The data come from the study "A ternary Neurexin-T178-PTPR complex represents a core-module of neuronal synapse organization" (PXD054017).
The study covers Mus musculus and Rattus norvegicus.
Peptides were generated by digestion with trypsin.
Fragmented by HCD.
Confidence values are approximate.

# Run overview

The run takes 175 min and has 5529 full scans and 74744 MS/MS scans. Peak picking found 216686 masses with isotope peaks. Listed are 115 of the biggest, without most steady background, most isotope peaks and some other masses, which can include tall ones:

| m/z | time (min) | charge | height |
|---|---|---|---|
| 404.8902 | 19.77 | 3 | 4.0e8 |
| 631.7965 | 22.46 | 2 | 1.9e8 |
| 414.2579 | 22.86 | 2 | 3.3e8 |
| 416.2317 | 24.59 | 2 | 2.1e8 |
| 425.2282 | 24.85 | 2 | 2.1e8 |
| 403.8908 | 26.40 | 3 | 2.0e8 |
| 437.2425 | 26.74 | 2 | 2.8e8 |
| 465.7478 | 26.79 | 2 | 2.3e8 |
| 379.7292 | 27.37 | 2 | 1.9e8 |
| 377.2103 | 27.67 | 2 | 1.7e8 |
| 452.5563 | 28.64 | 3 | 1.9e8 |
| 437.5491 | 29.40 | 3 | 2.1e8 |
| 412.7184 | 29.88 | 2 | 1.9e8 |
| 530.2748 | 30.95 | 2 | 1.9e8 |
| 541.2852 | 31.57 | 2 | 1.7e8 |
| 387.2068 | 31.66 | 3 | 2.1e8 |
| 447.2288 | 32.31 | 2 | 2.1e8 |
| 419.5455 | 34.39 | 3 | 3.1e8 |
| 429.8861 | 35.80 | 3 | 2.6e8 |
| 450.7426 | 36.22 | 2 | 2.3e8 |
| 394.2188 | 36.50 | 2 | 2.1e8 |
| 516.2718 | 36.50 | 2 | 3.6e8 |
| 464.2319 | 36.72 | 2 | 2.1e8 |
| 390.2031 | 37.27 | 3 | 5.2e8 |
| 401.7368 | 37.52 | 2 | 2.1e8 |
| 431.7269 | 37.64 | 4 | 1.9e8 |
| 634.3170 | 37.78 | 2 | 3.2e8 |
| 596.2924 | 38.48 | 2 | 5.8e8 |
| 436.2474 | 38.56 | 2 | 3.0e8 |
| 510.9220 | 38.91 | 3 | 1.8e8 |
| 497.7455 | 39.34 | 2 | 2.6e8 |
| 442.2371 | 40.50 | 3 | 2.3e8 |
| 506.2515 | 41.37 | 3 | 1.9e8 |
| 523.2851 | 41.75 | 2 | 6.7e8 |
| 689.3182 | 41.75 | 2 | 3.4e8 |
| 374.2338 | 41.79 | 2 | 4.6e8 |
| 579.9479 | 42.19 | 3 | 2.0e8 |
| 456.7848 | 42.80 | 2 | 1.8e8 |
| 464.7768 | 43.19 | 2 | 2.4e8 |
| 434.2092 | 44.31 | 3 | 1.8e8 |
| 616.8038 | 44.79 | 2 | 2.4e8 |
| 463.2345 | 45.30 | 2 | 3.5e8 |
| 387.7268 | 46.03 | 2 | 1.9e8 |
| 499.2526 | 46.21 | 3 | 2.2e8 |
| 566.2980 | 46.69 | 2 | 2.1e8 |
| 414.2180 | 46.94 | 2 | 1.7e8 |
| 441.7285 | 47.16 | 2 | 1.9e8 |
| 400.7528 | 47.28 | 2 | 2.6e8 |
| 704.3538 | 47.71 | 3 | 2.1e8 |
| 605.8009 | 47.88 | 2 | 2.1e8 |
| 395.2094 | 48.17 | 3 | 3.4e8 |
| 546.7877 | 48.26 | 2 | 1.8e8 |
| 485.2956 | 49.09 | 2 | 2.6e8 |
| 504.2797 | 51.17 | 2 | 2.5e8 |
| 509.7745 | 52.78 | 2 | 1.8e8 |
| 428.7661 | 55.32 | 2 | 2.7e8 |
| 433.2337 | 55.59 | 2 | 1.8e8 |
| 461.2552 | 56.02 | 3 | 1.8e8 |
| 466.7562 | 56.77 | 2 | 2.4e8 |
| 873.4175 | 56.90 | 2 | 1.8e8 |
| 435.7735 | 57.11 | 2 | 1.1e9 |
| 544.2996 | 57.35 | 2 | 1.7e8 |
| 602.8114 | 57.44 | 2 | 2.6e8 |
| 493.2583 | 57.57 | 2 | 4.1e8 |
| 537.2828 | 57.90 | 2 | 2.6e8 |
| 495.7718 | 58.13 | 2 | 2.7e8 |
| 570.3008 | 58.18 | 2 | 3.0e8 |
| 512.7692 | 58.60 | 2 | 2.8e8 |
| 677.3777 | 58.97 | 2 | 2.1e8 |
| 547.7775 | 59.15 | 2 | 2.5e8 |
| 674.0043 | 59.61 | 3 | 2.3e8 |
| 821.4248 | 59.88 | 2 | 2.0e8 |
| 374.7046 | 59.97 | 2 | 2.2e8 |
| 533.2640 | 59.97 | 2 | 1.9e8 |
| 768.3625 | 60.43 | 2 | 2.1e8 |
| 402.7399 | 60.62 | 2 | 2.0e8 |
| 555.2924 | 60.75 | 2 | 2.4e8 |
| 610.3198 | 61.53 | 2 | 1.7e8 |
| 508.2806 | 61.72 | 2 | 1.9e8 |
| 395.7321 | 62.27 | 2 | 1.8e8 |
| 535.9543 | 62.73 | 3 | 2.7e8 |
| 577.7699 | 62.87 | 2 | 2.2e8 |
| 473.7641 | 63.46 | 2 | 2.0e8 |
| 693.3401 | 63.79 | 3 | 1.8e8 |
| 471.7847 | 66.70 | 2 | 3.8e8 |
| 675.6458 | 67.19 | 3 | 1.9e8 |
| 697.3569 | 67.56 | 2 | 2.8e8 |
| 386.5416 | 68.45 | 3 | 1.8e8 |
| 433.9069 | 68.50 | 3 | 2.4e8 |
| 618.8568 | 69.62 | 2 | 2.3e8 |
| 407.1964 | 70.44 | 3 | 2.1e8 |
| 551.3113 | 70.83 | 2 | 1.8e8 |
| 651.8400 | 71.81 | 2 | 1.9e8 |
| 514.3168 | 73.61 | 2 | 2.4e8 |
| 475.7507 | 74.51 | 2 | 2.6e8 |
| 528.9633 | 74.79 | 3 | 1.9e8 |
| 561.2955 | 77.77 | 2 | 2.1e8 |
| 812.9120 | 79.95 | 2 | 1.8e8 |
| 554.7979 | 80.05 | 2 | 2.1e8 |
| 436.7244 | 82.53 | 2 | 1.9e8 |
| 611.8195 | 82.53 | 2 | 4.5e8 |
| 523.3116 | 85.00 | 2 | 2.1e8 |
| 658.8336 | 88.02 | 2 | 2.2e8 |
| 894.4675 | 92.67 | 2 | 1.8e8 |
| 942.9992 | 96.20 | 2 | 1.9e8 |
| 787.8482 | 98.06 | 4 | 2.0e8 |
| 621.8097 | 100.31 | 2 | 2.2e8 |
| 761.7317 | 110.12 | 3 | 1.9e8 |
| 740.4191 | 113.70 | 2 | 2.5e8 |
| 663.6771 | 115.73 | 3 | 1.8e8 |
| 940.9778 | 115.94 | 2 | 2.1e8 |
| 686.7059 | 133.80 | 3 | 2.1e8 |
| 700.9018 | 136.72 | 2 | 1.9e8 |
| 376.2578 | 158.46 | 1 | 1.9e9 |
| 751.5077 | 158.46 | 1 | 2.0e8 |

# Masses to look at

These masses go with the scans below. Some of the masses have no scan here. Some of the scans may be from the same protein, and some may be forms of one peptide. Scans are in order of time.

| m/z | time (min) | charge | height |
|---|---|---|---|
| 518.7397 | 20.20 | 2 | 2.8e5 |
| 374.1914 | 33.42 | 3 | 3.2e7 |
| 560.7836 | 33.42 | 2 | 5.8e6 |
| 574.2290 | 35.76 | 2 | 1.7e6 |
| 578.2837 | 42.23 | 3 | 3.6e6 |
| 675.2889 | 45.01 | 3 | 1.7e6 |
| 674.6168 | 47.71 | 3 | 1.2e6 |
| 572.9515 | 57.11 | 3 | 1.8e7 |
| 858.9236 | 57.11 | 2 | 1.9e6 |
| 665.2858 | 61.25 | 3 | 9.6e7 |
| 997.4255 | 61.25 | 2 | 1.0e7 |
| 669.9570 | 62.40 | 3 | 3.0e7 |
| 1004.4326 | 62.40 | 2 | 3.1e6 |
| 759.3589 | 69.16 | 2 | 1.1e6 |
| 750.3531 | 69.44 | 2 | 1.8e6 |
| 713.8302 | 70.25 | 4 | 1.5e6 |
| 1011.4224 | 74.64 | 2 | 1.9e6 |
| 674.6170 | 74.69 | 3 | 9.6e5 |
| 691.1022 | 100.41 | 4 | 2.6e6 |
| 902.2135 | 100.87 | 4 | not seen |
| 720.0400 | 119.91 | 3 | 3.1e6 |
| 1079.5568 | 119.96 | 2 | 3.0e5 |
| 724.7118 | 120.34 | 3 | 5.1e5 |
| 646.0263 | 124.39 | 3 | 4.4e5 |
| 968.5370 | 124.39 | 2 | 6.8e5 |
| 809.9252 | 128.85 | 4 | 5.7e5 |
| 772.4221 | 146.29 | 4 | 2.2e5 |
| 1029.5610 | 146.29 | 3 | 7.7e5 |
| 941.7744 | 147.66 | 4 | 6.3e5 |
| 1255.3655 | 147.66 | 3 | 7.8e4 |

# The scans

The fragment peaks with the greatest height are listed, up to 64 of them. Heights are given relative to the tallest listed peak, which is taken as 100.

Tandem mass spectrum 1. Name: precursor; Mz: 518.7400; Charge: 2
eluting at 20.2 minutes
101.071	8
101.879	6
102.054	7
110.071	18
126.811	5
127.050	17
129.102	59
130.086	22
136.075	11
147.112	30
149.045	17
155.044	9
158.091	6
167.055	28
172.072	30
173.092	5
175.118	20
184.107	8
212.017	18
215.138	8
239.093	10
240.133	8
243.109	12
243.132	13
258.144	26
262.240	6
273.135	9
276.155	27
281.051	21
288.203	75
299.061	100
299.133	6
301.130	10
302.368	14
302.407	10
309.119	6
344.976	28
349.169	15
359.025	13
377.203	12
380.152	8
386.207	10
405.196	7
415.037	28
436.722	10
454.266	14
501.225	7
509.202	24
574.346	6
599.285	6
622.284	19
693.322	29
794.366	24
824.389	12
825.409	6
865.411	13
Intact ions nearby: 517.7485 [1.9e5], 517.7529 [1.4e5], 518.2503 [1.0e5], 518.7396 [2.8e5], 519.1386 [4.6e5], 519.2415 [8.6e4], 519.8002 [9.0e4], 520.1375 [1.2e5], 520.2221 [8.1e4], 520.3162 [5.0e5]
What it could be:
* GNATAIC(+57.02)SDK, 99%
Protein: Plasma membrane calcium-transporting ATPase 2 (Atp2b2, Q9R0K7) (or a close relative)
Assignments:
129.102 y1-H2O
172.072 b2
147.112 y1
693.322 y6
794.366 y7
509.202 y4
130.086 y1-NH3
622.284 y5
349.169 y3
865.411 y8
243.109 b3
155.044 b2-NH3

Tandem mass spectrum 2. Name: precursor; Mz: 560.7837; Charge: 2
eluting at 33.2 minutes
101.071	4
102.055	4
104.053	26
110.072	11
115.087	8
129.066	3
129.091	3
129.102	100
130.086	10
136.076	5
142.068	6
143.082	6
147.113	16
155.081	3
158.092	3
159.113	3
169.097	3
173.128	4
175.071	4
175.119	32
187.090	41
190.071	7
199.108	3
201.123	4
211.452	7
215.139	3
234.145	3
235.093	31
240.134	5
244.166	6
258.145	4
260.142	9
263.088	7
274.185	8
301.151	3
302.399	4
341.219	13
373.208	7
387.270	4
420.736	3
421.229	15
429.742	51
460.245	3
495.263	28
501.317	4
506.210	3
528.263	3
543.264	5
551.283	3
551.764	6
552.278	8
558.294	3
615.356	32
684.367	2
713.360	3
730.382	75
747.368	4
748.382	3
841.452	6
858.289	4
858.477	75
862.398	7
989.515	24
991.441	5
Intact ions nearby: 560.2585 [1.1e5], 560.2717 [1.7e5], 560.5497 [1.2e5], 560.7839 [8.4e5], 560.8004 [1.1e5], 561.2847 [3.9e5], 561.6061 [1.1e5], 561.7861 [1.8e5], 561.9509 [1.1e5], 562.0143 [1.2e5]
What it could be:
* MMKDNNLVR, 99%
Protein: Plasma membrane calcium-transporting ATPase 2 (Atp2b2, Q9R0K7) (or a close relative)
Assignments:
730.382 y6
858.477 y7
429.742 y7 2+
615.356 y5
175.119 y1
235.093 a2
495.263 y8 2+
104.053 imm. M
989.515 y8
421.229 y7-NH3 2+
260.142 MK internal
274.185 y2
263.088 b2
841.452 y7-NH3
387.270 y3
501.317 y4
713.360 y6-NH3
158.092 y1-NH3
506.210 b4
420.736 y7-H2O 2+

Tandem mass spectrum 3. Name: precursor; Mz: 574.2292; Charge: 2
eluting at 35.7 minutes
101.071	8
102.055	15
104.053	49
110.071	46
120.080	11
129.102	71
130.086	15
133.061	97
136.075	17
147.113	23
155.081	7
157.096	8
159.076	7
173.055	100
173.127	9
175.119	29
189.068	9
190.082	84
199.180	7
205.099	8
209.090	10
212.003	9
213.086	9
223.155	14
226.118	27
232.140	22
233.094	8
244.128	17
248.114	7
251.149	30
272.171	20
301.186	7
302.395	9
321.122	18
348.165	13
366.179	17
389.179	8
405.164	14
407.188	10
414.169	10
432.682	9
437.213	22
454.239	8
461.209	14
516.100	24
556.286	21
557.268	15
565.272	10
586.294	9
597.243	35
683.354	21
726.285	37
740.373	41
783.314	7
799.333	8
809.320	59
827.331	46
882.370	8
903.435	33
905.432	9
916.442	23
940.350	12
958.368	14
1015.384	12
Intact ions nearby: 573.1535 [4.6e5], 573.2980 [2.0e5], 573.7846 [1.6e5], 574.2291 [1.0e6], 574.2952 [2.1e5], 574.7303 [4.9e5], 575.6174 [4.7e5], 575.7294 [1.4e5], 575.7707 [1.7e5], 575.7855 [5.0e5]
What it could be:
* HLDAC(+57.02)ETMGN, 99%
Protein: Plasma membrane calcium-transporting ATPase 2 (Atp2b2, Q9R0K7) (or a close relative)
Assignments:
173.055 y2-NH3
133.061 y1
190.082 y2
809.320 b7-H2O
104.053 imm. M
827.331 b7
110.071 imm. H
726.285 b6
597.243 b5
251.149 b2
437.213 b4
321.122 y3
366.179 b3
102.055 imm. E
958.368 b8
223.155 a2
405.164 b7-H2O 2+
348.165 b3-H2O
940.350 b8-H2O
1015.384 b9
414.169 b7 2+
189.068 MG internal
205.099 TM-CO internal
799.333 a7
233.094 TM internal

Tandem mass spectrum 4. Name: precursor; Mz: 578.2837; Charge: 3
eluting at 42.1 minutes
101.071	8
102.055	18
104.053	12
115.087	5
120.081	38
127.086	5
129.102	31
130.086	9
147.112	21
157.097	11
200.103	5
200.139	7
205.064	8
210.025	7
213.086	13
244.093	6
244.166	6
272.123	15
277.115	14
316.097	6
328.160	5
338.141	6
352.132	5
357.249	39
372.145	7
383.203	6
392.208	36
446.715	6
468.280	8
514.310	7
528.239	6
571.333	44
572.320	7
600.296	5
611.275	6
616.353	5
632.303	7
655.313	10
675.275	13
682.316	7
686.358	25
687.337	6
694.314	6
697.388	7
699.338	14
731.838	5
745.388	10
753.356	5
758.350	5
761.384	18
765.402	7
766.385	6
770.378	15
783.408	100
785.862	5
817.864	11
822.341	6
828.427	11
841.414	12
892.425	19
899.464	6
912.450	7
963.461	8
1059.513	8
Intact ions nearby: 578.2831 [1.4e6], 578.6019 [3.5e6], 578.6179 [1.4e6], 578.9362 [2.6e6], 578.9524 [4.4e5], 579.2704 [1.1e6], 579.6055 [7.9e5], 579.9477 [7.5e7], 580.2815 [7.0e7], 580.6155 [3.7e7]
What it could be:
* AKQQDGAAAM(+15.99)EMQPLK, 80%
* AKQQDGAAAMEM(+15.99)QPLK, 20%
Protein: Plasma membrane calcium-transporting ATPase 2 (Atp2b2, Q9R0K7)
Assignments (first sequence):
357.249 y3
129.102 y1-H2O
147.112 y1
892.425 y7
102.055 imm. E
770.378 b8
699.338 b7
841.414 b9
104.053 imm. M
828.427 y7-CH4SO
745.388 y6
130.086 y1-NH3
101.071 imm. Q
468.280 y4-NH3
963.461 y8
200.139 b2
682.316 b7-NH3
372.145 QQD internal
244.093 DGA internal
694.314 y13-H2O 2+
611.275 b6-NH3
899.464 y8-CH4SO
446.715 y7 2+
753.356 b8-NH3
200.103 GAA internal
758.350 y14-H2O 2+
616.353 y5

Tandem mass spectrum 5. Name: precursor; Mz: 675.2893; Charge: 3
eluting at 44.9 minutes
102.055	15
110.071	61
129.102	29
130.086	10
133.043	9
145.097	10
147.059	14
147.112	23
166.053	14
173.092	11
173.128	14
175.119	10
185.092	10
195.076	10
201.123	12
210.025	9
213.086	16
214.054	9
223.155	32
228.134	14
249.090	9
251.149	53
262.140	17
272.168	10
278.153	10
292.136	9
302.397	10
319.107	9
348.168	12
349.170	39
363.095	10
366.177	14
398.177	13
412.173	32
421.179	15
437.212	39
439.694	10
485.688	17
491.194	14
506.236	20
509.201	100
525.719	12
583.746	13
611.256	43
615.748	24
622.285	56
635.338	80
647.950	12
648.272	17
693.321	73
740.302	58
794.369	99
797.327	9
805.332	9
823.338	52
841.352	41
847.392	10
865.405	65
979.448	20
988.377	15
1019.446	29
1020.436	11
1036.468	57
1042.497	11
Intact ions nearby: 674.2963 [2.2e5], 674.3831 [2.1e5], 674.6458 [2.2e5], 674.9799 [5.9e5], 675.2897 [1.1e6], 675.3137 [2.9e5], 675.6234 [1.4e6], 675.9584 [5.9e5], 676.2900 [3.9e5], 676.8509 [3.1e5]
Compared with scan 3, this peptide measures about 876.40 Da heavier. Shared peaks include that scan's b2, b3 and b4.
What it could be:
* HLDAC(+71.04)ETM(+15.99)GNATAIC(+57.02)SDK, 90%
Protein: Plasma membrane calcium-transporting ATPase 2 (Atp2b2, Q9R0K7) (or a close relative)
Assignments:
509.201 y4
794.369 y7
693.321 y6
865.405 y8
110.071 imm. H
740.302 b6
1036.468 y10
622.285 y5
251.149 b2
823.338 b7-H2O
611.256 b5
841.352 b7
437.212 b4
349.170 y3
223.155 a2
412.173 b7-H2O 2+
129.102 y1-H2O
1019.446 y10-NH3
615.748 b11 2+
147.112 y1
979.448 y9
262.140 y2
485.688 b8-H2O 2+
421.179 b7 2+
988.377 b8
102.055 imm. E
366.177 b3
491.194 y4-H2O
583.746 y11-NH3 2+
348.168 b3-H2O
1020.436 y10-NH3 iso1
173.092 AT internal
145.097 AT-CO internal
363.095 C(+57.02)SD internal
847.392 y8-H2O
130.086 y1-NH3
133.043 imm. C(cam)
319.107 M(+15.99)GN internal
249.090 TM(+15.99) internal

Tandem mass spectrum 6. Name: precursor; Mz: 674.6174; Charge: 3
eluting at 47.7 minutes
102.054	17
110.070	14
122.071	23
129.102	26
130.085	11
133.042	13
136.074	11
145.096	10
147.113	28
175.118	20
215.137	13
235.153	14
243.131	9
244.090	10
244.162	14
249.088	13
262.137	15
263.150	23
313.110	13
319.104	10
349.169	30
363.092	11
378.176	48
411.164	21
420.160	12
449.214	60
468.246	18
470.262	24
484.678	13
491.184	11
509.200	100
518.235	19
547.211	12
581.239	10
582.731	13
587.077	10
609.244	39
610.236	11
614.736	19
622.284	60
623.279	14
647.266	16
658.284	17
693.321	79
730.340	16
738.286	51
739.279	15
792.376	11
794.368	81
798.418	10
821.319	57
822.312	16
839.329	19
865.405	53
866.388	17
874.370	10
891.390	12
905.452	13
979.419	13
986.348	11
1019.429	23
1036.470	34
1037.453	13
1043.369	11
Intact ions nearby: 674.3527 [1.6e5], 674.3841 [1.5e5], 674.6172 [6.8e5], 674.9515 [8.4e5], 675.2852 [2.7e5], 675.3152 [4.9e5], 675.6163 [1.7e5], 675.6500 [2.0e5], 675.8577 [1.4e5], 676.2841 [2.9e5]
What it could be:
* (+27.99)-HLDAC(+57.02)ETMGNATAIC(+57.02)SDK, 45%
* HLDAC(+57.02)ET(+27.99)MGNATAIC(+57.02)SDK, 20%
Protein: Plasma membrane calcium-transporting ATPase 2 (Atp2b2, Q9R0K7) (or a close relative), if the peptide is right
Assignments (first sequence):
509.200 y4
794.368 y7
693.321 y6
622.284 y5
865.405 y8
1036.470 y10
349.169 y3
147.113 y1
129.102 y1-H2O
1019.429 y10-NH3
614.736 b11 2+
102.054 imm. E
262.137 y2
623.279 y5 iso1
110.070 imm. H
133.042 imm. C(cam)
484.678 b8-H2O 2+
363.092 C(+57.02)SD internal
130.085 y1-NH3
491.184 y4-H2O

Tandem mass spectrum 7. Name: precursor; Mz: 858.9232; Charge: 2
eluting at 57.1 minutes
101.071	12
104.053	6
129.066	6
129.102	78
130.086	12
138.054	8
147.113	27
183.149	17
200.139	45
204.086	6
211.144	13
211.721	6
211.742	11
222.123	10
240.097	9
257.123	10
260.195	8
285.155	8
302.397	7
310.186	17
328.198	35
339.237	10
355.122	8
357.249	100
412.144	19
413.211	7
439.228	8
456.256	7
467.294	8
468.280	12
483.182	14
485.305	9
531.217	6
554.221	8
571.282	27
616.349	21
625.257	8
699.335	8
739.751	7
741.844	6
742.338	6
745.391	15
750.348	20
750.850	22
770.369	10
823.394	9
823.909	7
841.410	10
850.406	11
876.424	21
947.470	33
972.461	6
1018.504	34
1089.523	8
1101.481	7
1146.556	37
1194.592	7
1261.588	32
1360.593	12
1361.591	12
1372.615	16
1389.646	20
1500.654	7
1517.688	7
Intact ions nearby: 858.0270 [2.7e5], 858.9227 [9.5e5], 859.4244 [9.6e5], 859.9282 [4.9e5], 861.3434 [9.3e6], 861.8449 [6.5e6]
What it could be:
* AKQQDGAAAMEMQPLK, 99%
Protein: Plasma membrane calcium-transporting ATPase 2 (Atp2b2, Q9R0K7)
Assignments:
357.249 y3
129.102 y1-H2O
200.139 b2
1146.556 y11
328.198 b3
1018.504 y9
947.470 y8
1261.588 y12
571.282 b5
147.113 y1
750.850 y14-NH3 2+
876.424 y7
616.349 y5
750.348 y14-H2O 2+
1389.646 y13
183.149 PL-CO internal
310.186 b3-H2O
1372.615 y13-NH3
745.391 y6
211.144 PL internal
130.086 y1-NH3
468.280 y4-NH3
1361.591 b13 iso1
1360.593 b13
101.071 imm. Q
850.406 p-NH3 2+
257.123 QQ internal
841.410 b9
339.237 y3-H2O
770.369 b8
823.394 y15 2+
485.305 y4
467.294 y4-H2O
260.195 y2
1089.523 y10
439.228 b4-NH3
699.335 b7
1517.688 y14
1101.481 b11
456.256 b4
1500.654 y14-NH3
823.909 y15 2+ iso1
104.053 imm. M
129.066 GA internal
972.461 b10

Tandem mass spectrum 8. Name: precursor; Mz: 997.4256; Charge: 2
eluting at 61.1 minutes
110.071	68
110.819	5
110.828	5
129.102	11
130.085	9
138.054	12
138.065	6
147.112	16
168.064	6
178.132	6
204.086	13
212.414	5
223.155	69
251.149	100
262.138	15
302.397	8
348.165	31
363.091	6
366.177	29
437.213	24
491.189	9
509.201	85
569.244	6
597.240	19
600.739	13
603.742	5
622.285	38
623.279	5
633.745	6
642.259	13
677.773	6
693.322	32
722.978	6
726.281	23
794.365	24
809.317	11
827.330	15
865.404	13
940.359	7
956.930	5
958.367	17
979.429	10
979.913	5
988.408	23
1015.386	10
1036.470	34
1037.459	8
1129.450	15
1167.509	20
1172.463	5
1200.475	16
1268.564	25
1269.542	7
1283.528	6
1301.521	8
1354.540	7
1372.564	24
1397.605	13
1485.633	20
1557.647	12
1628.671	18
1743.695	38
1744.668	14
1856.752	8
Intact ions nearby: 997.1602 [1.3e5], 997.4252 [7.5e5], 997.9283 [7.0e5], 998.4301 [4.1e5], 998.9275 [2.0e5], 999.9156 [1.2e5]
Compared with scan 3, this peptide measures about 846.39 Da heavier. Shared peaks include that scan's b2, b3, b4, b5, b6, b7, b8 and b9. Moved by the same mass: that scan's y2 to 1036.470 (y10 here), y3 to 1167.509 (y11 here).
What it could be:
* HLDAC(+57.02)ETMGNATAIC(+57.02)SDK, 99%
Protein: Plasma membrane calcium-transporting ATPase 2 (Atp2b2, Q9R0K7) (or a close relative)
Assignments:
251.149 b2
509.201 y4
223.155 a2
110.071 imm. H
622.285 y5
1743.695 y16
1036.470 y10
693.322 y6
348.165 b3-H2O
366.177 b3
1268.564 y12
1372.564 b13
437.213 b4
794.365 y7
988.408 p-H2O 2+
726.281 b6
1485.633 b14
1167.509 y11
597.240 b5
1628.671 y15
958.367 b8
147.112 y1
1200.475 b11
262.138 y2
1129.450 b10
827.330 b7
865.404 y8
642.259 b12-H2O 2+
1397.605 y13
600.739 b11 2+
1557.647 y14
129.102 y1-H2O
809.317 b7-H2O
979.429 y9
1015.386 b9
491.189 y4-H2O
130.085 y1-NH3
1037.459 y10 iso1
1301.521 b12
1856.752 y17
1354.540 b13-H2O
940.359 b8-H2O
677.773 b13-H2O 2+
1283.528 b12-H2O
363.091 C(+57.02)SD internal
569.244 a5
1172.463 a11
623.279 y5 iso1

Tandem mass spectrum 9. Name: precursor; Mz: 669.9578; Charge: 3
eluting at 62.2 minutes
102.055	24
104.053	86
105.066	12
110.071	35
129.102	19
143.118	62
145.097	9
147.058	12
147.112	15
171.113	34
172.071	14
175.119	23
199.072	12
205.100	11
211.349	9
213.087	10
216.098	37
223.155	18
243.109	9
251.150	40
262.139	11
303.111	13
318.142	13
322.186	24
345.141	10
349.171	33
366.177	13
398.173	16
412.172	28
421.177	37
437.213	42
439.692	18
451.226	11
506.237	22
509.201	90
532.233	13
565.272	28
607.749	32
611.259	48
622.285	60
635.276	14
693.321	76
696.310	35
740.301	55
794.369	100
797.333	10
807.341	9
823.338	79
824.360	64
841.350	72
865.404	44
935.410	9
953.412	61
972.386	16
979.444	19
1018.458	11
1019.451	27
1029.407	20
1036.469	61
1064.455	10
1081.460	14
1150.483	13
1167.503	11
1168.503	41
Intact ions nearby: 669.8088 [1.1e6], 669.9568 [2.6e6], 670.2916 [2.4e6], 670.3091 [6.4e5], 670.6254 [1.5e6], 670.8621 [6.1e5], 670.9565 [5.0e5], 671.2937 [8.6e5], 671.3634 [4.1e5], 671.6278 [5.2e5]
Against scan 8, this peptide measures about 14.01 Da heavier. The peaks in common include that scan's y4, y5, y6, y7, y8, y9, y10 and y11. Moved by the same mass: scan 8's b5 to 611.259, b6 to 740.301, b7 to 841.350, b8 to 972.386, b9 to 1029.407.
What it could be:
* HLDAC(+71.04)ETMGNATAIC(+57.02)SDK, 90%
Protein: Plasma membrane calcium-transporting ATPase 2 (Atp2b2, Q9R0K7) (or a close relative)
Assignments:
794.369 y7
509.201 y4
104.053 imm. M
823.338 b7-H2O
693.321 y6
841.350 b7
1036.469 y10
622.285 y5
740.301 b6
611.259 b5
865.404 y8
437.213 b4
251.150 b2
421.177 b7 2+
110.071 imm. H
349.171 y3
607.749 b11 2+
412.172 b7-H2O 2+
1019.451 y10-NH3
102.055 imm. E
1029.407 b9
129.102 y1-H2O
979.444 y9
223.155 a2
972.386 b8
147.112 y1
172.071 GN internal
303.111 MGN internal
366.177 b3
1150.483 y11-NH3
262.139 y2
1167.503 y11
1018.458 y10-H2O
243.109 GNA internal

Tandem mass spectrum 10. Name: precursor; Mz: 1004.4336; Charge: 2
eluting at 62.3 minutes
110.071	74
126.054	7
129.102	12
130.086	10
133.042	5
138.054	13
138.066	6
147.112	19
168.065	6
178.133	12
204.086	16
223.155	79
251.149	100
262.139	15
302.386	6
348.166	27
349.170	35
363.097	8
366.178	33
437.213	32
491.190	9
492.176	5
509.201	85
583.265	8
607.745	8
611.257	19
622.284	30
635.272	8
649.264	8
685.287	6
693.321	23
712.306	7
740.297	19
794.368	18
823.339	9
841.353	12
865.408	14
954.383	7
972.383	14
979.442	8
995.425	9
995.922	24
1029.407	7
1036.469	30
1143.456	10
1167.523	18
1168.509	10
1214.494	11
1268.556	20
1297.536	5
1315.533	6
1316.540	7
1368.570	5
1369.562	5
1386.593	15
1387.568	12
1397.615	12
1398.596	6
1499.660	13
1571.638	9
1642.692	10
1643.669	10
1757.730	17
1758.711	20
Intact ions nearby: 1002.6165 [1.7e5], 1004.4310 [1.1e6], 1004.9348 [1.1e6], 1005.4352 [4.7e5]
Same neutral mass as scan 9, at another charge and at about the same time. The peaks in common include that scan's y4, y5, y6, y7, y8, y9, y10 and y11.
What it could be:
* HLDAC(+71.04)ETMGNATAIC(+57.02)SDK, 90%
Protein: Plasma membrane calcium-transporting ATPase 2 (Atp2b2, Q9R0K7) (or a close relative)
Assignments:
251.149 b2
509.201 y4
223.155 a2
110.071 imm. H
349.170 y3
366.178 b3
437.213 b4
1036.469 y10
622.284 y5
348.166 b3-H2O
995.922 p-NH3 2+
693.321 y6
1758.711 y16 iso1
1268.556 y12
611.257 b5
147.112 y1
740.297 b6
794.368 y7
1167.523 y11
1757.730 y16
1386.593 b13
262.139 y2
972.383 b8
865.408 y8
1499.660 b14
129.102 y1-H2O
841.353 b7
1397.615 y13
1214.494 b11
1168.509 y11 iso1
1642.692 y15
1643.669 y15 iso1
1143.456 b10
130.086 y1-NH3
823.339 b7-H2O
995.425 p-H2O 2+
491.190 y4-H2O
1571.638 y14
363.097 C(+57.02)SD internal
979.442 y9
607.745 b11 2+
649.264 b12-H2O 2+
583.265 a5
712.306 a6
1316.540 b12 iso1
1029.407 b9
954.383 b8-H2O
1398.596 y13 iso1
685.287 b13-NH3 2+
1315.533 b12
133.042 imm. C(cam)
1369.562 b13-NH3
492.176 y4-NH3
1297.536 b12-H2O
1368.570 b13-H2O

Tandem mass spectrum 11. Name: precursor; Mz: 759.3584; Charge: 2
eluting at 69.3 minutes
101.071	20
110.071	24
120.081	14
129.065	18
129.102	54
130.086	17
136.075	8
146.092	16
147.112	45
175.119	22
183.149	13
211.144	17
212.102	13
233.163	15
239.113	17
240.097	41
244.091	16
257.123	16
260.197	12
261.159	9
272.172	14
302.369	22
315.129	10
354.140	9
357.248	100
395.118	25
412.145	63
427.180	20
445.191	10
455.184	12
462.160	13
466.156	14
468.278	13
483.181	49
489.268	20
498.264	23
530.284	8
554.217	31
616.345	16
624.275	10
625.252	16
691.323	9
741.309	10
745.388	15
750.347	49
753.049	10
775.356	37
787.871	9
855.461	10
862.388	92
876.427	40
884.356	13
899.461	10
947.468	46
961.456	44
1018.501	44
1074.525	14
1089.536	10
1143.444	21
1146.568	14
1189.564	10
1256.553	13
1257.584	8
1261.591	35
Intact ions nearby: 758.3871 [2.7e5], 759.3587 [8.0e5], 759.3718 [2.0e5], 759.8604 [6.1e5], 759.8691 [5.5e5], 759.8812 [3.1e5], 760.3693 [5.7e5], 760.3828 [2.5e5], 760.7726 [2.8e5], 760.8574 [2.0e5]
Relative to scan 7, the neutral mass is about 199.13 Da lighter. Recurring here: scan 7's y5, y6, y7, y8, y9, y10, y11 and y12. Shifted by that mass: scan 7's b4 to 257.123 (b2 here).
What it could be:
* QQDGAAAMEMQPLK, 99%
Protein: Plasma membrane calcium-transporting ATPase 2 (Atp2b2, Q9R0K7)
Assignments:
357.248 y3
412.145 b4-NH3
129.102 y1-H2O
483.181 b5-NH3
750.347 p-H2O 2+
947.468 y8
147.112 y1
1018.501 y9
240.097 b2-NH3
876.427 y7
1261.591 y12
554.217 b6-NH3
1143.444 b11-H2O
101.071 a1
129.065 GA internal
130.086 y1-NH3
239.113 b2-H2O
211.144 PL internal
625.252 b7-NH3
616.345 y5
257.123 b2
244.091 QD internal
745.388 y6
1146.568 y11
884.356 b9-H2O
468.278 y4-NH3
183.149 PL-CO internal
260.197 y2
315.129 DGAA internal
1089.536 y10
624.275 b7-H2O
354.140 b3-H2O
Probably mixed in: ESLDLVSPSSEEAR [z=2] - y1 175.119, b4 445.191, y7 775.356, y8 862.388, y9 961.456, y10 1074.525, y11 1189.564

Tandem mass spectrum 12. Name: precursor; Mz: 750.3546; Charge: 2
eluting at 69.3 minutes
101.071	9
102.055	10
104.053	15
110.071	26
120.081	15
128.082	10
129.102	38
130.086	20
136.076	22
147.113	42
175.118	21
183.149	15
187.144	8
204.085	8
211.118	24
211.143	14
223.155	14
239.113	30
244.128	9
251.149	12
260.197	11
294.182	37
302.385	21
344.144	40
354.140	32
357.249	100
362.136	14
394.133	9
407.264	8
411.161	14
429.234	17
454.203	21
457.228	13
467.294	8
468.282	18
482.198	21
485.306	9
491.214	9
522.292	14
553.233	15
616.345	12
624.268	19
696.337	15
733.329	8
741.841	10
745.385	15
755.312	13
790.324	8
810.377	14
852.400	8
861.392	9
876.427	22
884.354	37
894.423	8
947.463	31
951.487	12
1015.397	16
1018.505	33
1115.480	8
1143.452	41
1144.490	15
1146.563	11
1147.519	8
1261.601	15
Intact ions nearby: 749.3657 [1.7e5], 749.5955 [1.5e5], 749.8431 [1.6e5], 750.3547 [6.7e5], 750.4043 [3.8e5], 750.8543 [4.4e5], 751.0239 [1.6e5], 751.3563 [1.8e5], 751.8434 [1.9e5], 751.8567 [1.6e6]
Relative to scan 11, this peptide measures about 18.01 Da lighter. Recurring here: scan 11's y2, y3, y5, y6, y7, y8, y9 and y11.
What it could be:
* QQD(-18.01)GAAAMEMQPLK, 65%
Protein: Plasma membrane calcium-transporting ATPase 2 (Atp2b2, Q9R0K7), if the peptide is right
Assignments:
357.249 y3
147.113 y1
1143.452 b11
129.102 y1-H2O
884.354 b9
1018.505 y9
354.140 b3
947.463 y8
239.113 b2-H2O
876.427 y7
454.203 a5
482.198 b5
130.086 y1-NH3
624.268 b7
468.282 y4-NH3
1015.397 b10
104.053 imm. M
183.149 PL-CO internal
745.385 y6
553.233 b6
411.161 b4
211.143 PL internal
755.312 b8
616.345 y5
260.197 y2
1146.563 y11
741.841 p-NH3 2+
102.055 imm. E
101.071 a1
394.133 b4-NH3
485.306 y4
467.294 y4-H2O

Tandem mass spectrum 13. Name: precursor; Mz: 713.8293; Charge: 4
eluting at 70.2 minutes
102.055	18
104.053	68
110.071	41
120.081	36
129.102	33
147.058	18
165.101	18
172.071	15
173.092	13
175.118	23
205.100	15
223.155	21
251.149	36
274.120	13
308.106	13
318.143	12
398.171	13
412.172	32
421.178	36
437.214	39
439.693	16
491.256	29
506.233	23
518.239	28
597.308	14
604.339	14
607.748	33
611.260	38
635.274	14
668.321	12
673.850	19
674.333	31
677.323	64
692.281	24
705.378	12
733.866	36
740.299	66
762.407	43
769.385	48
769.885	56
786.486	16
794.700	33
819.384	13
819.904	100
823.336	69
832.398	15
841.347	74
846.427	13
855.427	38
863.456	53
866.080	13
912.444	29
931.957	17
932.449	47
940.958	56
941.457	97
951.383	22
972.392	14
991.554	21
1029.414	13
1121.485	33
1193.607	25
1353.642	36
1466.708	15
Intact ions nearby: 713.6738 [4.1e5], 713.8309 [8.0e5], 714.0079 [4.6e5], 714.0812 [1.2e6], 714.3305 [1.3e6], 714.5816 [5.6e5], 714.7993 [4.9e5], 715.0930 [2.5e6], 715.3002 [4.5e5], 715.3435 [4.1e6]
Compared with scan 10, the neutral mass is about 844.44 Da heavier. The peaks in common include that scan's b2, b4, b5, b6, b7, b8, b9 and b11 2+. Moved by the same mass: that scan's y1 to 991.554 (y9 here), y3 to 1193.607 (y11 here), y4 to 1353.642 (y12 here), y5 to 1466.708 (y13 here).
What it could be:
* HLDAC(+71.04)ETMGNATAIC(+57.02)SDKTGTLTTNR, 70%
Protein: Plasma membrane calcium-transporting ATPase 2 (Atp2b2, Q9R0K7) (or a close relative), if the peptide is right
Assignments:
819.904 y15 2+
941.457 y18 2+ iso1
841.347 b7
823.336 b7-H2O
104.053 imm. M
740.299 b6
677.323 y12 2+
940.958 y18 2+
769.885 y14 2+ iso1
863.456 y8
769.385 y14 2+
932.449 y18-NH3 2+
762.407 y7
110.071 imm. H
437.214 b4
855.427 y16 2+
611.260 b5
1353.642 y12
251.149 b2
421.178 b7 2+
733.866 y13 2+
607.748 b11 2+
412.172 b7-H2O 2+
912.444 y17 2+
491.256 y4
1193.607 y11
175.118 y1
991.554 y9
223.155 a2
102.055 imm. E
931.957 y18-H2O 2+
1466.708 y13
172.071 GN internal
604.339 y5
972.392 b8
597.308 y11 2+
846.427 y8-NH3
1029.414 b9
274.120 IC(+57.02) internal
173.092 AT internal
668.321 y12-H2O 2+
705.378 y6

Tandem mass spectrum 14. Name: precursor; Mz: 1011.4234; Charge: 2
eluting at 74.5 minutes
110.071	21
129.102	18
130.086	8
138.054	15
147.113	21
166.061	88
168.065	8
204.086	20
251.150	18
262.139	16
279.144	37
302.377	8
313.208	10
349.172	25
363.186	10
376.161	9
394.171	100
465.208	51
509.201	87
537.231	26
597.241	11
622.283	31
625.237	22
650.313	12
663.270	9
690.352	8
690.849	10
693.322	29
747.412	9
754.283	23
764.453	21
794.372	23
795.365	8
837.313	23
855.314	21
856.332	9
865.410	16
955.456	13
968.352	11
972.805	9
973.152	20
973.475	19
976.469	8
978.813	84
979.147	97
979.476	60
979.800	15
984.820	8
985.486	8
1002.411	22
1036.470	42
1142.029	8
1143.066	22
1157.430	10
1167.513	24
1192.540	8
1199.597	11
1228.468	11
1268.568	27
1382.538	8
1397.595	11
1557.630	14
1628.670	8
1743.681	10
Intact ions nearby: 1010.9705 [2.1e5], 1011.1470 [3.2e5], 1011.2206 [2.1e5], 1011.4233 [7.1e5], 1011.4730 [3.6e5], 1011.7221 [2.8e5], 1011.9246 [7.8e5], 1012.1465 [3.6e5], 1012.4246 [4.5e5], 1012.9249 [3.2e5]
Against scan 8, this peptide measures about 28.00 Da heavier. Shared peaks include scan 8's y8, y10, y11, y12, y13, y14, y15 and y16. Moved by the same mass: that scan's b2 to 279.144, b3 to 394.171, b4 to 465.208, b5 to 625.237, b6 to 754.283.
What it could be:
* (+27.99)-HLDAC(+57.02)ETMGNATAIC(+57.02)SDK, 85%
Protein: Plasma membrane calcium-transporting ATPase 2 (Atp2b2, Q9R0K7) (or a close relative)
Assignments:
394.171 b3
166.061 b1
509.201 y4
465.208 b4
1036.470 y10
279.144 b2
622.283 y5
693.322 y6
1268.568 y12
349.172 y3
1167.513 y11
754.283 b6
794.372 y7
625.237 b5
1002.411 p-H2O 2+
147.113 y1
110.071 imm. H
251.150 a2
129.102 y1-H2O
865.410 y8
262.139 y2
1557.630 y14
1397.595 y13
597.241 a5
1228.468 b11
968.352 b8-H2O
1743.681 y16
1157.430 b10
376.161 b3-H2O
1382.538 b13-H2O
1628.670 y15
130.086 y1-NH3
795.365 y7 iso1

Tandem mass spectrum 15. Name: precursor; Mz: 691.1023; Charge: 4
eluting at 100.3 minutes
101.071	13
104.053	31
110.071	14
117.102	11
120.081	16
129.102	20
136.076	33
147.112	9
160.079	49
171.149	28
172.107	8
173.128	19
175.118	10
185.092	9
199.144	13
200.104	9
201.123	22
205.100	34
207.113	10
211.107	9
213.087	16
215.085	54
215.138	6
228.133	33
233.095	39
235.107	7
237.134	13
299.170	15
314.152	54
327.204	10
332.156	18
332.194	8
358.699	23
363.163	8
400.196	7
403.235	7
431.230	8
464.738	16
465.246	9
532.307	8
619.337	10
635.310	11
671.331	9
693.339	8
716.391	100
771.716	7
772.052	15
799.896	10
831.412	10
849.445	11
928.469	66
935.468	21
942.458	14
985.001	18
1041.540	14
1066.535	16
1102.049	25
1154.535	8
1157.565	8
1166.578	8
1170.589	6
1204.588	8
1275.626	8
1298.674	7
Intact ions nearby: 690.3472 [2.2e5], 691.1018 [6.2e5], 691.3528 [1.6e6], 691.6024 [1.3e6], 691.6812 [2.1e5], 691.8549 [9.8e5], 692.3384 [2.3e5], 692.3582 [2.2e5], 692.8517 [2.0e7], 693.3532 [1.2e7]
What it could be:
* MTVVQAYVGDVHYKEIPDPSSINAK, 99%
Protein: Plasma membrane calcium-transporting ATPase 2 (Atp2b2, Q9R0K7)
Assignments:
716.391 y7
928.469 y9
314.152 b3-H2O
215.085 b2-H2O
233.095 b2
205.100 a2
228.133 VQ internal
136.076 imm. Y
104.053 imm. M
171.149 VV-CO internal
1102.049 y20 2+
358.699 y7 2+
201.123 y2-NH3
935.468 y17 2+
129.102 y1-H2O
985.001 y18 2+
464.738 y9 2+
213.087 PD internal
1066.535 y19 2+
299.170 VQA internal
1041.540 y10
110.071 imm. H
101.071 imm. Q
199.144 VV internal
237.134 VH internal
849.445 y15 2+
207.113 AY-CO internal
799.896 y14 2+
327.204 VVQ internal
619.337 y6
831.412 y8
147.112 y1
465.246 y9 2+ iso1
185.092 PS internal
200.104 QA internal
1157.565 y21-NH3 2+
363.163 QAY internal
332.194 y3
532.307 y5
172.107 QA-CO internal
431.230 b4
1298.674 y12
235.107 AY internal
403.235 a4
400.196 VHY internal
1170.589 y11

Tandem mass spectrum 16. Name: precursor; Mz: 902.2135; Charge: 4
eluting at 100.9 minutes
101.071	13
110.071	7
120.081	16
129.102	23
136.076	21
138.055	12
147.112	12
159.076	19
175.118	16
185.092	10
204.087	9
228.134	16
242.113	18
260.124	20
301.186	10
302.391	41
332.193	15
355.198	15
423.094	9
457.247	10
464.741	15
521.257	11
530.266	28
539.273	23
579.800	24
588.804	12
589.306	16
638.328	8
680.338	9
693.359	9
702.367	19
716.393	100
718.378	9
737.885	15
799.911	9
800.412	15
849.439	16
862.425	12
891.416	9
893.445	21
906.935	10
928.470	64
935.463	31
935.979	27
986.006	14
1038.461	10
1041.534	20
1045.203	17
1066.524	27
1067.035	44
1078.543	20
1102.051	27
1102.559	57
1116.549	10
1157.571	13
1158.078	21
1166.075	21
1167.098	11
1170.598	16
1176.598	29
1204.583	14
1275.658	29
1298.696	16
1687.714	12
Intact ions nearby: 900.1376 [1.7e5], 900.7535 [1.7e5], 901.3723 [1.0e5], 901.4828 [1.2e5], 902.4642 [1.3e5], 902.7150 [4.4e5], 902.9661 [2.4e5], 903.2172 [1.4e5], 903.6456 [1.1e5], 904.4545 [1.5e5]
Against scan 15, the neutral mass is about 844.44 Da heavier. The peaks in common include scan 15's y10, y11, y12, y14 2+, y15 2+, y17 2+, y19 2+ and y20 2+. Shifted by that mass: scan 15's b4 to 1275.658 (b12 here).
What it could be:
* TGTLTTNRMTVVQAYVGDVHYKEIPDPSSINAK, 99%
Protein: Plasma membrane calcium-transporting ATPase 2 (Atp2b2, Q9R0K7)
Assignments:
716.393 y7
928.470 y9
1102.559 y20 2+ iso1
1067.035 y19 2+ iso1
935.463 y17 2+
1176.598 b11
1275.658 b12
530.266 b10-H2O 2+
1066.524 y19 2+
935.979 y17 2+ iso1
1102.051 y20 2+
579.800 b11-H2O 2+
539.273 b10 2+
129.102 y1-H2O
893.445 b24 3+
136.076 imm. Y
1166.075 y21 2+
1158.078 y21-NH3 2+ iso1
1078.543 y29 3+
1041.534 y10
260.124 b3
159.076 b2
702.367 b13 2+
242.113 b3-H2O
589.306 b11 2+ iso1
1170.598 y11
849.439 y15 2+
228.134 VQ internal
1298.696 y12
464.741 y9 2+
800.412 y14 2+ iso1
355.198 b4-H2O
737.885 b14 2+
332.193 y3
1157.571 y21-NH3 2+
101.071 imm. Q
588.804 b11 2+
147.112 y1
185.092 PS internal
799.911 y14 2+
693.359 b13-H2O 2+
638.328 b12 2+
110.071 imm. H

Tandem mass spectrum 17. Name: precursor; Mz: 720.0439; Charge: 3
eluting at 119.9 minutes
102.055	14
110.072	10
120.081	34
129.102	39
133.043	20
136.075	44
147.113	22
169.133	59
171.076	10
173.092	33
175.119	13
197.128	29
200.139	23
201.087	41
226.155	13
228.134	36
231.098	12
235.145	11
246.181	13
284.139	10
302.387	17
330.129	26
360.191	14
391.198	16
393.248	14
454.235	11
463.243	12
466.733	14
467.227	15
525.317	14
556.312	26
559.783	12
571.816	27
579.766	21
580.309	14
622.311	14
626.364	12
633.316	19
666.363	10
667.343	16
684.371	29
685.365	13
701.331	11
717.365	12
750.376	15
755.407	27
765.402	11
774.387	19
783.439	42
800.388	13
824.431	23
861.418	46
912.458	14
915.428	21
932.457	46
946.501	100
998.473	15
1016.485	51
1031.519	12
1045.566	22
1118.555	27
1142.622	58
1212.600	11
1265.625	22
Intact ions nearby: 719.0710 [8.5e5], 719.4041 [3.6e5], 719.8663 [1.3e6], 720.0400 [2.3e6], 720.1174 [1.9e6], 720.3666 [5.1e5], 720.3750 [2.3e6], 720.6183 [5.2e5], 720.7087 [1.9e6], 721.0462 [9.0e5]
What it could be:
* KPWLTEC(+57.02)TPVYVQYFVK, 90%
Protein: Plasma membrane calcium-transporting ATPase 2 (Atp2b2, Q9R0K7)
Assignments:
946.501 y7
1142.622 y9
1016.485 b8
136.075 imm. Y
783.439 y6
129.102 y1-H2O
228.134 VQ internal
120.081 imm. F
197.128 y3 2+
684.371 y5
755.407 b6
571.816 y9 2+
556.312 y4
200.139 VQ-CO internal
1045.566 y8
147.113 y1
133.043 imm. C(cam)
667.343 y5-NH3
391.198 YVQ internal
998.473 b8-H2O
750.376 PVYVQY internal
393.248 y3
525.317 b4
360.191 PVY internal
102.055 imm. E
246.181 y2
226.155 b2
685.365 y5 iso1
626.364 b5
231.098 TE internal
1212.600 b10
284.139 PW internal

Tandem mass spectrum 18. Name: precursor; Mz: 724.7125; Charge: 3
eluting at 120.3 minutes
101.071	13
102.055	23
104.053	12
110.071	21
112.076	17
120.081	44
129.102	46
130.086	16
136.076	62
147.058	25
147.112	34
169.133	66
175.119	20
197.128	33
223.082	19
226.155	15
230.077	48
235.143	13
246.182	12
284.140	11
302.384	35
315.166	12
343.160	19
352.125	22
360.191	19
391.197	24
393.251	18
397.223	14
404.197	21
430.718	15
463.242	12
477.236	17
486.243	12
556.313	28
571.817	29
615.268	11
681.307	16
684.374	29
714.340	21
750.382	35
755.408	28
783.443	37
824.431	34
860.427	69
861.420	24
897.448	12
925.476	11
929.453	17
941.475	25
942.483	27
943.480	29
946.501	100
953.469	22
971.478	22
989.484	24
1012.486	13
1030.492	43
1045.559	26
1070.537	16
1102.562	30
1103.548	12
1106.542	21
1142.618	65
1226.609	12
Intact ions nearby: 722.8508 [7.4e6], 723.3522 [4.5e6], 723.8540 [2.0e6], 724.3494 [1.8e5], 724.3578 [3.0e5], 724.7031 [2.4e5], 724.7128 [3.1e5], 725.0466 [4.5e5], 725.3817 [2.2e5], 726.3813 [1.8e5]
Compared with scan 17, this peptide measures about 14.01 Da heavier. Shared peaks include scan 17's y3 2+, y4, y5, y6, y7, y8, y9 and y9 2+. Moved by the same mass: scan 17's b8 to 1030.492, b10 to 1226.609.
What it could be:
* KPWLTEC(+71.04)TPVYVQYFVK, 75%
Protein: Plasma membrane calcium-transporting ATPase 2 (Atp2b2, Q9R0K7), if the peptide is right
Assignments:
946.501 y7
1142.618 y9
136.076 imm. Y
129.102 y1-H2O
120.081 imm. F
1030.492 b8
783.443 y6
750.382 PVYVQY internal
147.112 y1
197.128 y3 2+
684.374 y5
571.817 y9 2+
556.313 y4
755.408 b6
1045.559 y8
391.197 YVQ internal
102.055 imm. E
360.191 PVY internal
393.251 y3
929.453 b7
130.086 y1-NH3
226.155 b2
397.223 PWL internal
1012.486 b8-H2O
101.071 imm. Q
246.182 y2
1226.609 b10
284.140 PW internal

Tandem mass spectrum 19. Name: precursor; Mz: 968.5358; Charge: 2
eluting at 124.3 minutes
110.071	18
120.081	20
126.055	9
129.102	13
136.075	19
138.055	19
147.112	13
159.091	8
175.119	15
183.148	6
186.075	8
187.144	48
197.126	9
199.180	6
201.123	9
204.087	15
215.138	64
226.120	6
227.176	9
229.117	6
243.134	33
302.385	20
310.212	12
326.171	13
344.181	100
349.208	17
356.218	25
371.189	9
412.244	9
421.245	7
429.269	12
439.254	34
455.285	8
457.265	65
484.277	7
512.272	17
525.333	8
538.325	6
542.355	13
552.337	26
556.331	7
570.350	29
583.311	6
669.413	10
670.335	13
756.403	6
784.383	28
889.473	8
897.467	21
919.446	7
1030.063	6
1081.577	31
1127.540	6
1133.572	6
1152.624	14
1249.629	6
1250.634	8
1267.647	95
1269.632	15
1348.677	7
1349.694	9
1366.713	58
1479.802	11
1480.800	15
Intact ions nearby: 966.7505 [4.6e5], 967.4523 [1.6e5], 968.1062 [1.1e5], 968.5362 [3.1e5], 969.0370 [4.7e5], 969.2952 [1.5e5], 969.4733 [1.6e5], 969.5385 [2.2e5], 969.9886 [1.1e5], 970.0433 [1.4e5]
What it could be:
* TLELLVN(+0.98)AIAINSAYTTK, 99%
Protein: Plasma membrane calcium-transporting ATPase 2 (Atp2b2, Q9R0K7)
Assignments:
344.181 b3
1267.647 y12
457.265 b4
215.138 b2
1366.713 y13
187.144 a2
439.254 b4-H2O
243.134 LE internal
1081.577 y10
570.350 b5
784.383 y7
552.337 b5-H2O
356.218 LEL internal
897.467 y8
136.075 imm. Y
349.208 y3
512.272 y4
1480.800 y14 iso1
1152.624 y11
670.335 y6
326.171 b3-H2O
542.355 a5
147.112 y1
129.102 y1-H2O
429.269 a4
1479.802 y14
669.413 b6
227.176 LL internal
197.126 b2-H2O
1349.694 y13-NH3
371.189 N(+0.98)AIA internal
455.285 ELLV internal
1250.634 y12-NH3
1249.629 y12-H2O
583.311 y5
199.180 LL-CO internal

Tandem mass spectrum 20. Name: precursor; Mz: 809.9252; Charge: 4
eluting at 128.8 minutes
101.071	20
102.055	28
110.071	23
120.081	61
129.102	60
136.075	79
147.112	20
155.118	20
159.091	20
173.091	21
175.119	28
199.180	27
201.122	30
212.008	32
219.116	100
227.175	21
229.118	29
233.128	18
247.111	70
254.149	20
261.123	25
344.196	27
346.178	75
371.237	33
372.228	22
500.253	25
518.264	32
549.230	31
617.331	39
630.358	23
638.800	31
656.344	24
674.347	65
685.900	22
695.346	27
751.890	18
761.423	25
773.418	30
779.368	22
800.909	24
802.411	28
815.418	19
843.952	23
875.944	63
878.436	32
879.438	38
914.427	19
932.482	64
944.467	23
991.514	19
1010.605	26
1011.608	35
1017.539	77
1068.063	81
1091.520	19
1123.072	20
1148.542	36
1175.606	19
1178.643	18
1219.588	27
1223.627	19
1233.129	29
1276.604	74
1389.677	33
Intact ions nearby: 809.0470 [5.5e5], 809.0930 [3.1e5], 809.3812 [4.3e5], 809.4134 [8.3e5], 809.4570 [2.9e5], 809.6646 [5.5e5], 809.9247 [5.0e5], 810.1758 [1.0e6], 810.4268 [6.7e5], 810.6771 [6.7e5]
What it could be:
* M(+15.99)VVTAVGVNSQTGIIFTLLGAGGEEEEKKDK, 99%
Protein: Plasma membrane calcium-transporting ATPase 2 (Atp2b2, Q9R0K7) (or a close relative)
Assignments:
219.116 a2
1068.063 y20 2+
1017.539 y19 2+
346.178 b3
1276.604 y12
247.111 b2
674.347 b7
932.482 y17 2+
875.944 y16 2+
120.081 imm. F
129.102 y1-H2O
617.331 b6
1148.542 y10
1389.677 y13
518.264 b5
638.800 y12 2+
773.418 b8
201.122 VT internal
102.055 imm. E
802.411 y15 2+
695.346 y13 2+
1219.588 y11
199.180 II-CO internal
500.253 b5-H2O
656.344 b7-H2O
372.228 y3-H2O
227.175 II internal
173.091 TA internal
101.071 imm. Q
147.112 y1
1223.627 y23-H2O 2+
1175.606 y22 2+
1091.520 y9
751.890 y14 2+

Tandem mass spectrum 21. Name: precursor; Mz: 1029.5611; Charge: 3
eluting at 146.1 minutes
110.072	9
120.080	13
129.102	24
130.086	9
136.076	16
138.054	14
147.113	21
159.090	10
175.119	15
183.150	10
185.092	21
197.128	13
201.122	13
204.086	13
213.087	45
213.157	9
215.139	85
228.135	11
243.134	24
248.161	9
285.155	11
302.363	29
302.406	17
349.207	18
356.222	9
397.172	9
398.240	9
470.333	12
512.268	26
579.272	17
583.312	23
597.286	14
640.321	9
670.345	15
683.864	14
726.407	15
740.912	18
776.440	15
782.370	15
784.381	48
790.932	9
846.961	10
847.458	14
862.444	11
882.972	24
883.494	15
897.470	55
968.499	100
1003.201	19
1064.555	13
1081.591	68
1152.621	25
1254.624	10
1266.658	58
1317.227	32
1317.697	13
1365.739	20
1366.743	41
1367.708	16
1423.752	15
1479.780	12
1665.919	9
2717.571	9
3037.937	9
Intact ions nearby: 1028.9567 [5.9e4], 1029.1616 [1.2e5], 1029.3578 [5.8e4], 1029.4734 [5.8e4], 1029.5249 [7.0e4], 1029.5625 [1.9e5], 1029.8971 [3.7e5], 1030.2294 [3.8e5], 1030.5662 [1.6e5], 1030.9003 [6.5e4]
Against scan 19, the neutral mass is about 1150.60 Da heavier. The peaks in common include scan 19's y1, y3, y4, y5, y6, y7, y8 and y10.
What it could be:
* EIPDPSSINAKTLELLVNAIAINSAYTTK, 98%
Protein: Plasma membrane calcium-transporting ATPase 2 (Atp2b2, Q9R0K7)
Assignments:
968.499 y9
215.139 a2
1081.591 y10
1266.658 y12
897.470 y8
784.381 y7
213.087 PD internal
1366.743 b13
512.268 y4
243.134 b2
129.102 y1-H2O
583.312 y5
147.113 y1
185.092 PS internal
1365.739 y13
349.207 y3
136.076 imm. Y
670.345 y6
597.286 PDPSSI internal
683.864 b13 2+
1064.555 y10-NH3
201.122 SI internal
228.135 IN internal
285.155 VNA internal
248.161 y2
397.172 PDPS internal
356.222 LEL internal
130.086 y1-NH3
398.240 LVNA internal
213.157 LV internal

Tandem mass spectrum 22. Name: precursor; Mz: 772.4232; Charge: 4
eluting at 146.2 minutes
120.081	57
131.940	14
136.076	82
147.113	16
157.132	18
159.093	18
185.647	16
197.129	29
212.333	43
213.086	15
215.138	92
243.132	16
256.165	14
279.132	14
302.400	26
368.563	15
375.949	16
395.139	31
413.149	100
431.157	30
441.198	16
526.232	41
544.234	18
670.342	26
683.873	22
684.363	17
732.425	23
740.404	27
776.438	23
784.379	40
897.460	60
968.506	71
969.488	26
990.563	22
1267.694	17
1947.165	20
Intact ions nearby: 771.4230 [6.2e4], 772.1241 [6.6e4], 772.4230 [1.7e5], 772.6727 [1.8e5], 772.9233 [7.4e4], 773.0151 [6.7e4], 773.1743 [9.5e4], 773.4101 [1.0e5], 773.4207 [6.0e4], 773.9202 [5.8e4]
Same neutral mass as scan 21, at another charge and at about the same time. Shared peaks include scan 21's b2, b13 2+, y1, y6, y7, y8 and y9.
What it could be:
* EIPDPSSINAKTLELLVNAIAINSAYTTK, 90%
Protein: Plasma membrane calcium-transporting ATPase 2 (Atp2b2, Q9R0K7)
Assignments:
215.138 a2
136.076 imm. Y
968.506 y9
897.460 y8
784.379 y7
670.342 y6
683.873 b13 2+
684.363 b13 2+ iso1
243.132 b2
147.113 y1
256.165 AIA internal

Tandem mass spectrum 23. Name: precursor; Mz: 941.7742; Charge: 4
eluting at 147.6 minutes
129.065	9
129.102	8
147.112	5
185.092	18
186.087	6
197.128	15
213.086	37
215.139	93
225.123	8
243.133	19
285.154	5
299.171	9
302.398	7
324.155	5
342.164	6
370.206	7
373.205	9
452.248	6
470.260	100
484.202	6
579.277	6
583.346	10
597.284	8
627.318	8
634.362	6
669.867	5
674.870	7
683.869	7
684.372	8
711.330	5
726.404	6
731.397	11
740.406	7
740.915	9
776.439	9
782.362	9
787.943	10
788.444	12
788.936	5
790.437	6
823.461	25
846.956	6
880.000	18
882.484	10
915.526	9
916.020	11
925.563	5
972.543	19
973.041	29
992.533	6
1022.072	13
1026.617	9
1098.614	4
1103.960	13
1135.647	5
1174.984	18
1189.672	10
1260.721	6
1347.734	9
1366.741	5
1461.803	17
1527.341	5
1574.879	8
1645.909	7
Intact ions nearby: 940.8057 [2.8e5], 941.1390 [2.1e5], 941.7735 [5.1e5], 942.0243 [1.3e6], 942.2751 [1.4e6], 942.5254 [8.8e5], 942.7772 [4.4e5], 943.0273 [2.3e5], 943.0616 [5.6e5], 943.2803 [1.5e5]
Compared with scan 22, the neutral mass is about 677.40 Da heavier. Recurring here: scan 22's b2, b13 2+ and y1. Shifted by that mass: scan 22's y6 to 1347.734 (y12 here), y7 to 1461.803 (y13 here), y8 to 1574.879 (y14 here), y9 to 1645.909 (y15 here).
What it could be:
* EIPDPSSINAKTLELLVNAIAINSAYTTKILPPEK, 99%
Protein: Plasma membrane calcium-transporting ATPase 2 (Atp2b2, Q9R0K7)
Assignments:
470.260 y4
215.139 a2
213.086 PD internal
973.041 y18 2+ iso1
823.461 y15 2+
243.133 b2
972.543 y18 2+
880.000 y16 2+
185.092 PS internal
1461.803 y13
1022.072 y19 2+
1103.960 y31 3+
788.444 y14 2+ iso1
916.020 y17 2+ iso1
731.397 y13 2+
1189.672 y10
583.346 y5
787.943 y14 2+
1026.617 y9
299.171 INA internal
373.205 y3
1347.734 y12
915.526 y17 2+
225.123 b2-H2O
129.102 y1-H2O
1574.879 y14
597.284 PDPSSI internal
627.318 b12 2+
684.372 b13 2+ iso1
683.869 b13 2+
370.206 NAIA internal
674.870 b13-H2O 2+
1645.909 y15
186.087 NA internal
1260.721 y11
484.202 PDPSS internal
452.248 y4-H2O
285.154 VNA internal
925.563 y8
147.112 y1
1366.741 b13
324.155 PPE internal
788.936 y14 2+ iso2

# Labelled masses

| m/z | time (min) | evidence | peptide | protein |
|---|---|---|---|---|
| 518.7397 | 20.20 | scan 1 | GNATAIC(+57.02)SDK | Atp2b2 (or a close relative) |
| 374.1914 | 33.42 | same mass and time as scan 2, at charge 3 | MMKDNNLVR | Atp2b2 (or a close relative) |
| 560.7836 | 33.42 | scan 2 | MMKDNNLVR | Atp2b2 (or a close relative) |
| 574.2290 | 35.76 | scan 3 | HLDAC(+57.02)ETMGN | Atp2b2 (or a close relative) |
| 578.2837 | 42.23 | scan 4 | AKQQDGAAAM(+15.99)EMQPLK (site uncertain) | Atp2b2 |
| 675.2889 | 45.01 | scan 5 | HLDAC(+71.04)ETM(+15.99)GNATAIC(+57.02)SDK | Atp2b2 (or a close relative) |
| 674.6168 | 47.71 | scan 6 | (+27.99)-HLDAC(+57.02)ETMGNATAIC(+57.02)SDK (only a guess) | Atp2b2 (or a close relative), if the peptide is right |
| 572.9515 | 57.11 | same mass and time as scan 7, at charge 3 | AKQQDGAAAMEMQPLK | Atp2b2 |
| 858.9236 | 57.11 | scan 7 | AKQQDGAAAMEMQPLK | Atp2b2 |
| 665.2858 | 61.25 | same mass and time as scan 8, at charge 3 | HLDAC(+57.02)ETMGNATAIC(+57.02)SDK | Atp2b2 (or a close relative) |
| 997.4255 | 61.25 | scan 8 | HLDAC(+57.02)ETMGNATAIC(+57.02)SDK | Atp2b2 (or a close relative) |
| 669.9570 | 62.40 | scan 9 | HLDAC(+71.04)ETMGNATAIC(+57.02)SDK | Atp2b2 (or a close relative) |
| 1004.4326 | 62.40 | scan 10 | HLDAC(+71.04)ETMGNATAIC(+57.02)SDK | Atp2b2 (or a close relative) |
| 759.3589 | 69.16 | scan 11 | QQDGAAAMEMQPLK | Atp2b2 |
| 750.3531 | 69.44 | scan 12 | QQD(-18.01)GAAAMEMQPLK (uncertain) | Atp2b2, if the peptide is right |
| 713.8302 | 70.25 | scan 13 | HLDAC(+71.04)ETMGNATAIC(+57.02)SDKTGTLTTNR (uncertain) | Atp2b2 (or a close relative), if the peptide is right |
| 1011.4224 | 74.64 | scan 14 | (+27.99)-HLDAC(+57.02)ETMGNATAIC(+57.02)SDK | Atp2b2 (or a close relative) |
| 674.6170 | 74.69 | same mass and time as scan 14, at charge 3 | (+27.99)-HLDAC(+57.02)ETMGNATAIC(+57.02)SDK | Atp2b2 (or a close relative) |
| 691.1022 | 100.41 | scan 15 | MTVVQAYVGDVHYKEIPDPSSINAK | Atp2b2 |
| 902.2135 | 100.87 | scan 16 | TGTLTTNRMTVVQAYVGDVHYKEIPDPSSINAK | Atp2b2 |
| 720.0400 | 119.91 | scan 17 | KPWLTEC(+57.02)TPVYVQYFVK | Atp2b2 |
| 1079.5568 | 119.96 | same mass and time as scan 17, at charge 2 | KPWLTEC(+57.02)TPVYVQYFVK | Atp2b2 |
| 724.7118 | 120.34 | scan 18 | KPWLTEC(+71.04)TPVYVQYFVK (uncertain) | Atp2b2, if the peptide is right |
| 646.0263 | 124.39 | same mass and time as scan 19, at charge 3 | TLELLVN(+0.98)AIAINSAYTTK | Atp2b2 |
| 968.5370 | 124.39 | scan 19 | TLELLVN(+0.98)AIAINSAYTTK | Atp2b2 |
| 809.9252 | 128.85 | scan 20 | M(+15.99)VVTAVGVNSQTGIIFTLLGAGGEEEEKKDK | Atp2b2 (or a close relative) |
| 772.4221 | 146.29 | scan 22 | EIPDPSSINAKTLELLVNAIAINSAYTTK | Atp2b2 |
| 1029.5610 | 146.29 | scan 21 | EIPDPSSINAKTLELLVNAIAINSAYTTK | Atp2b2 |
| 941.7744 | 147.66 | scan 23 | EIPDPSSINAKTLELLVNAIAINSAYTTKILPPEK | Atp2b2 |
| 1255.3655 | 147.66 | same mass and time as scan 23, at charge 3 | EIPDPSSINAKTLELLVNAIAINSAYTTKILPPEK | Atp2b2 |

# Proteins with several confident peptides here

- Scans 1, 2, 3, 4, 5, 7, 8, 9, 10, 11, 14, 15, 16, 17, 19, 20, 21, 22 and 23: 13 peptides of Plasma membrane calcium-transporting ATPase 2 (Atp2b2, Q9R0K7). These scans cover residues 271-301, 303-318, 381-397 and 429-512 of its 1198 residues. 5 of the peptides could also come from a close relative. Scans 6, 12, 13 and 18 may belong here too.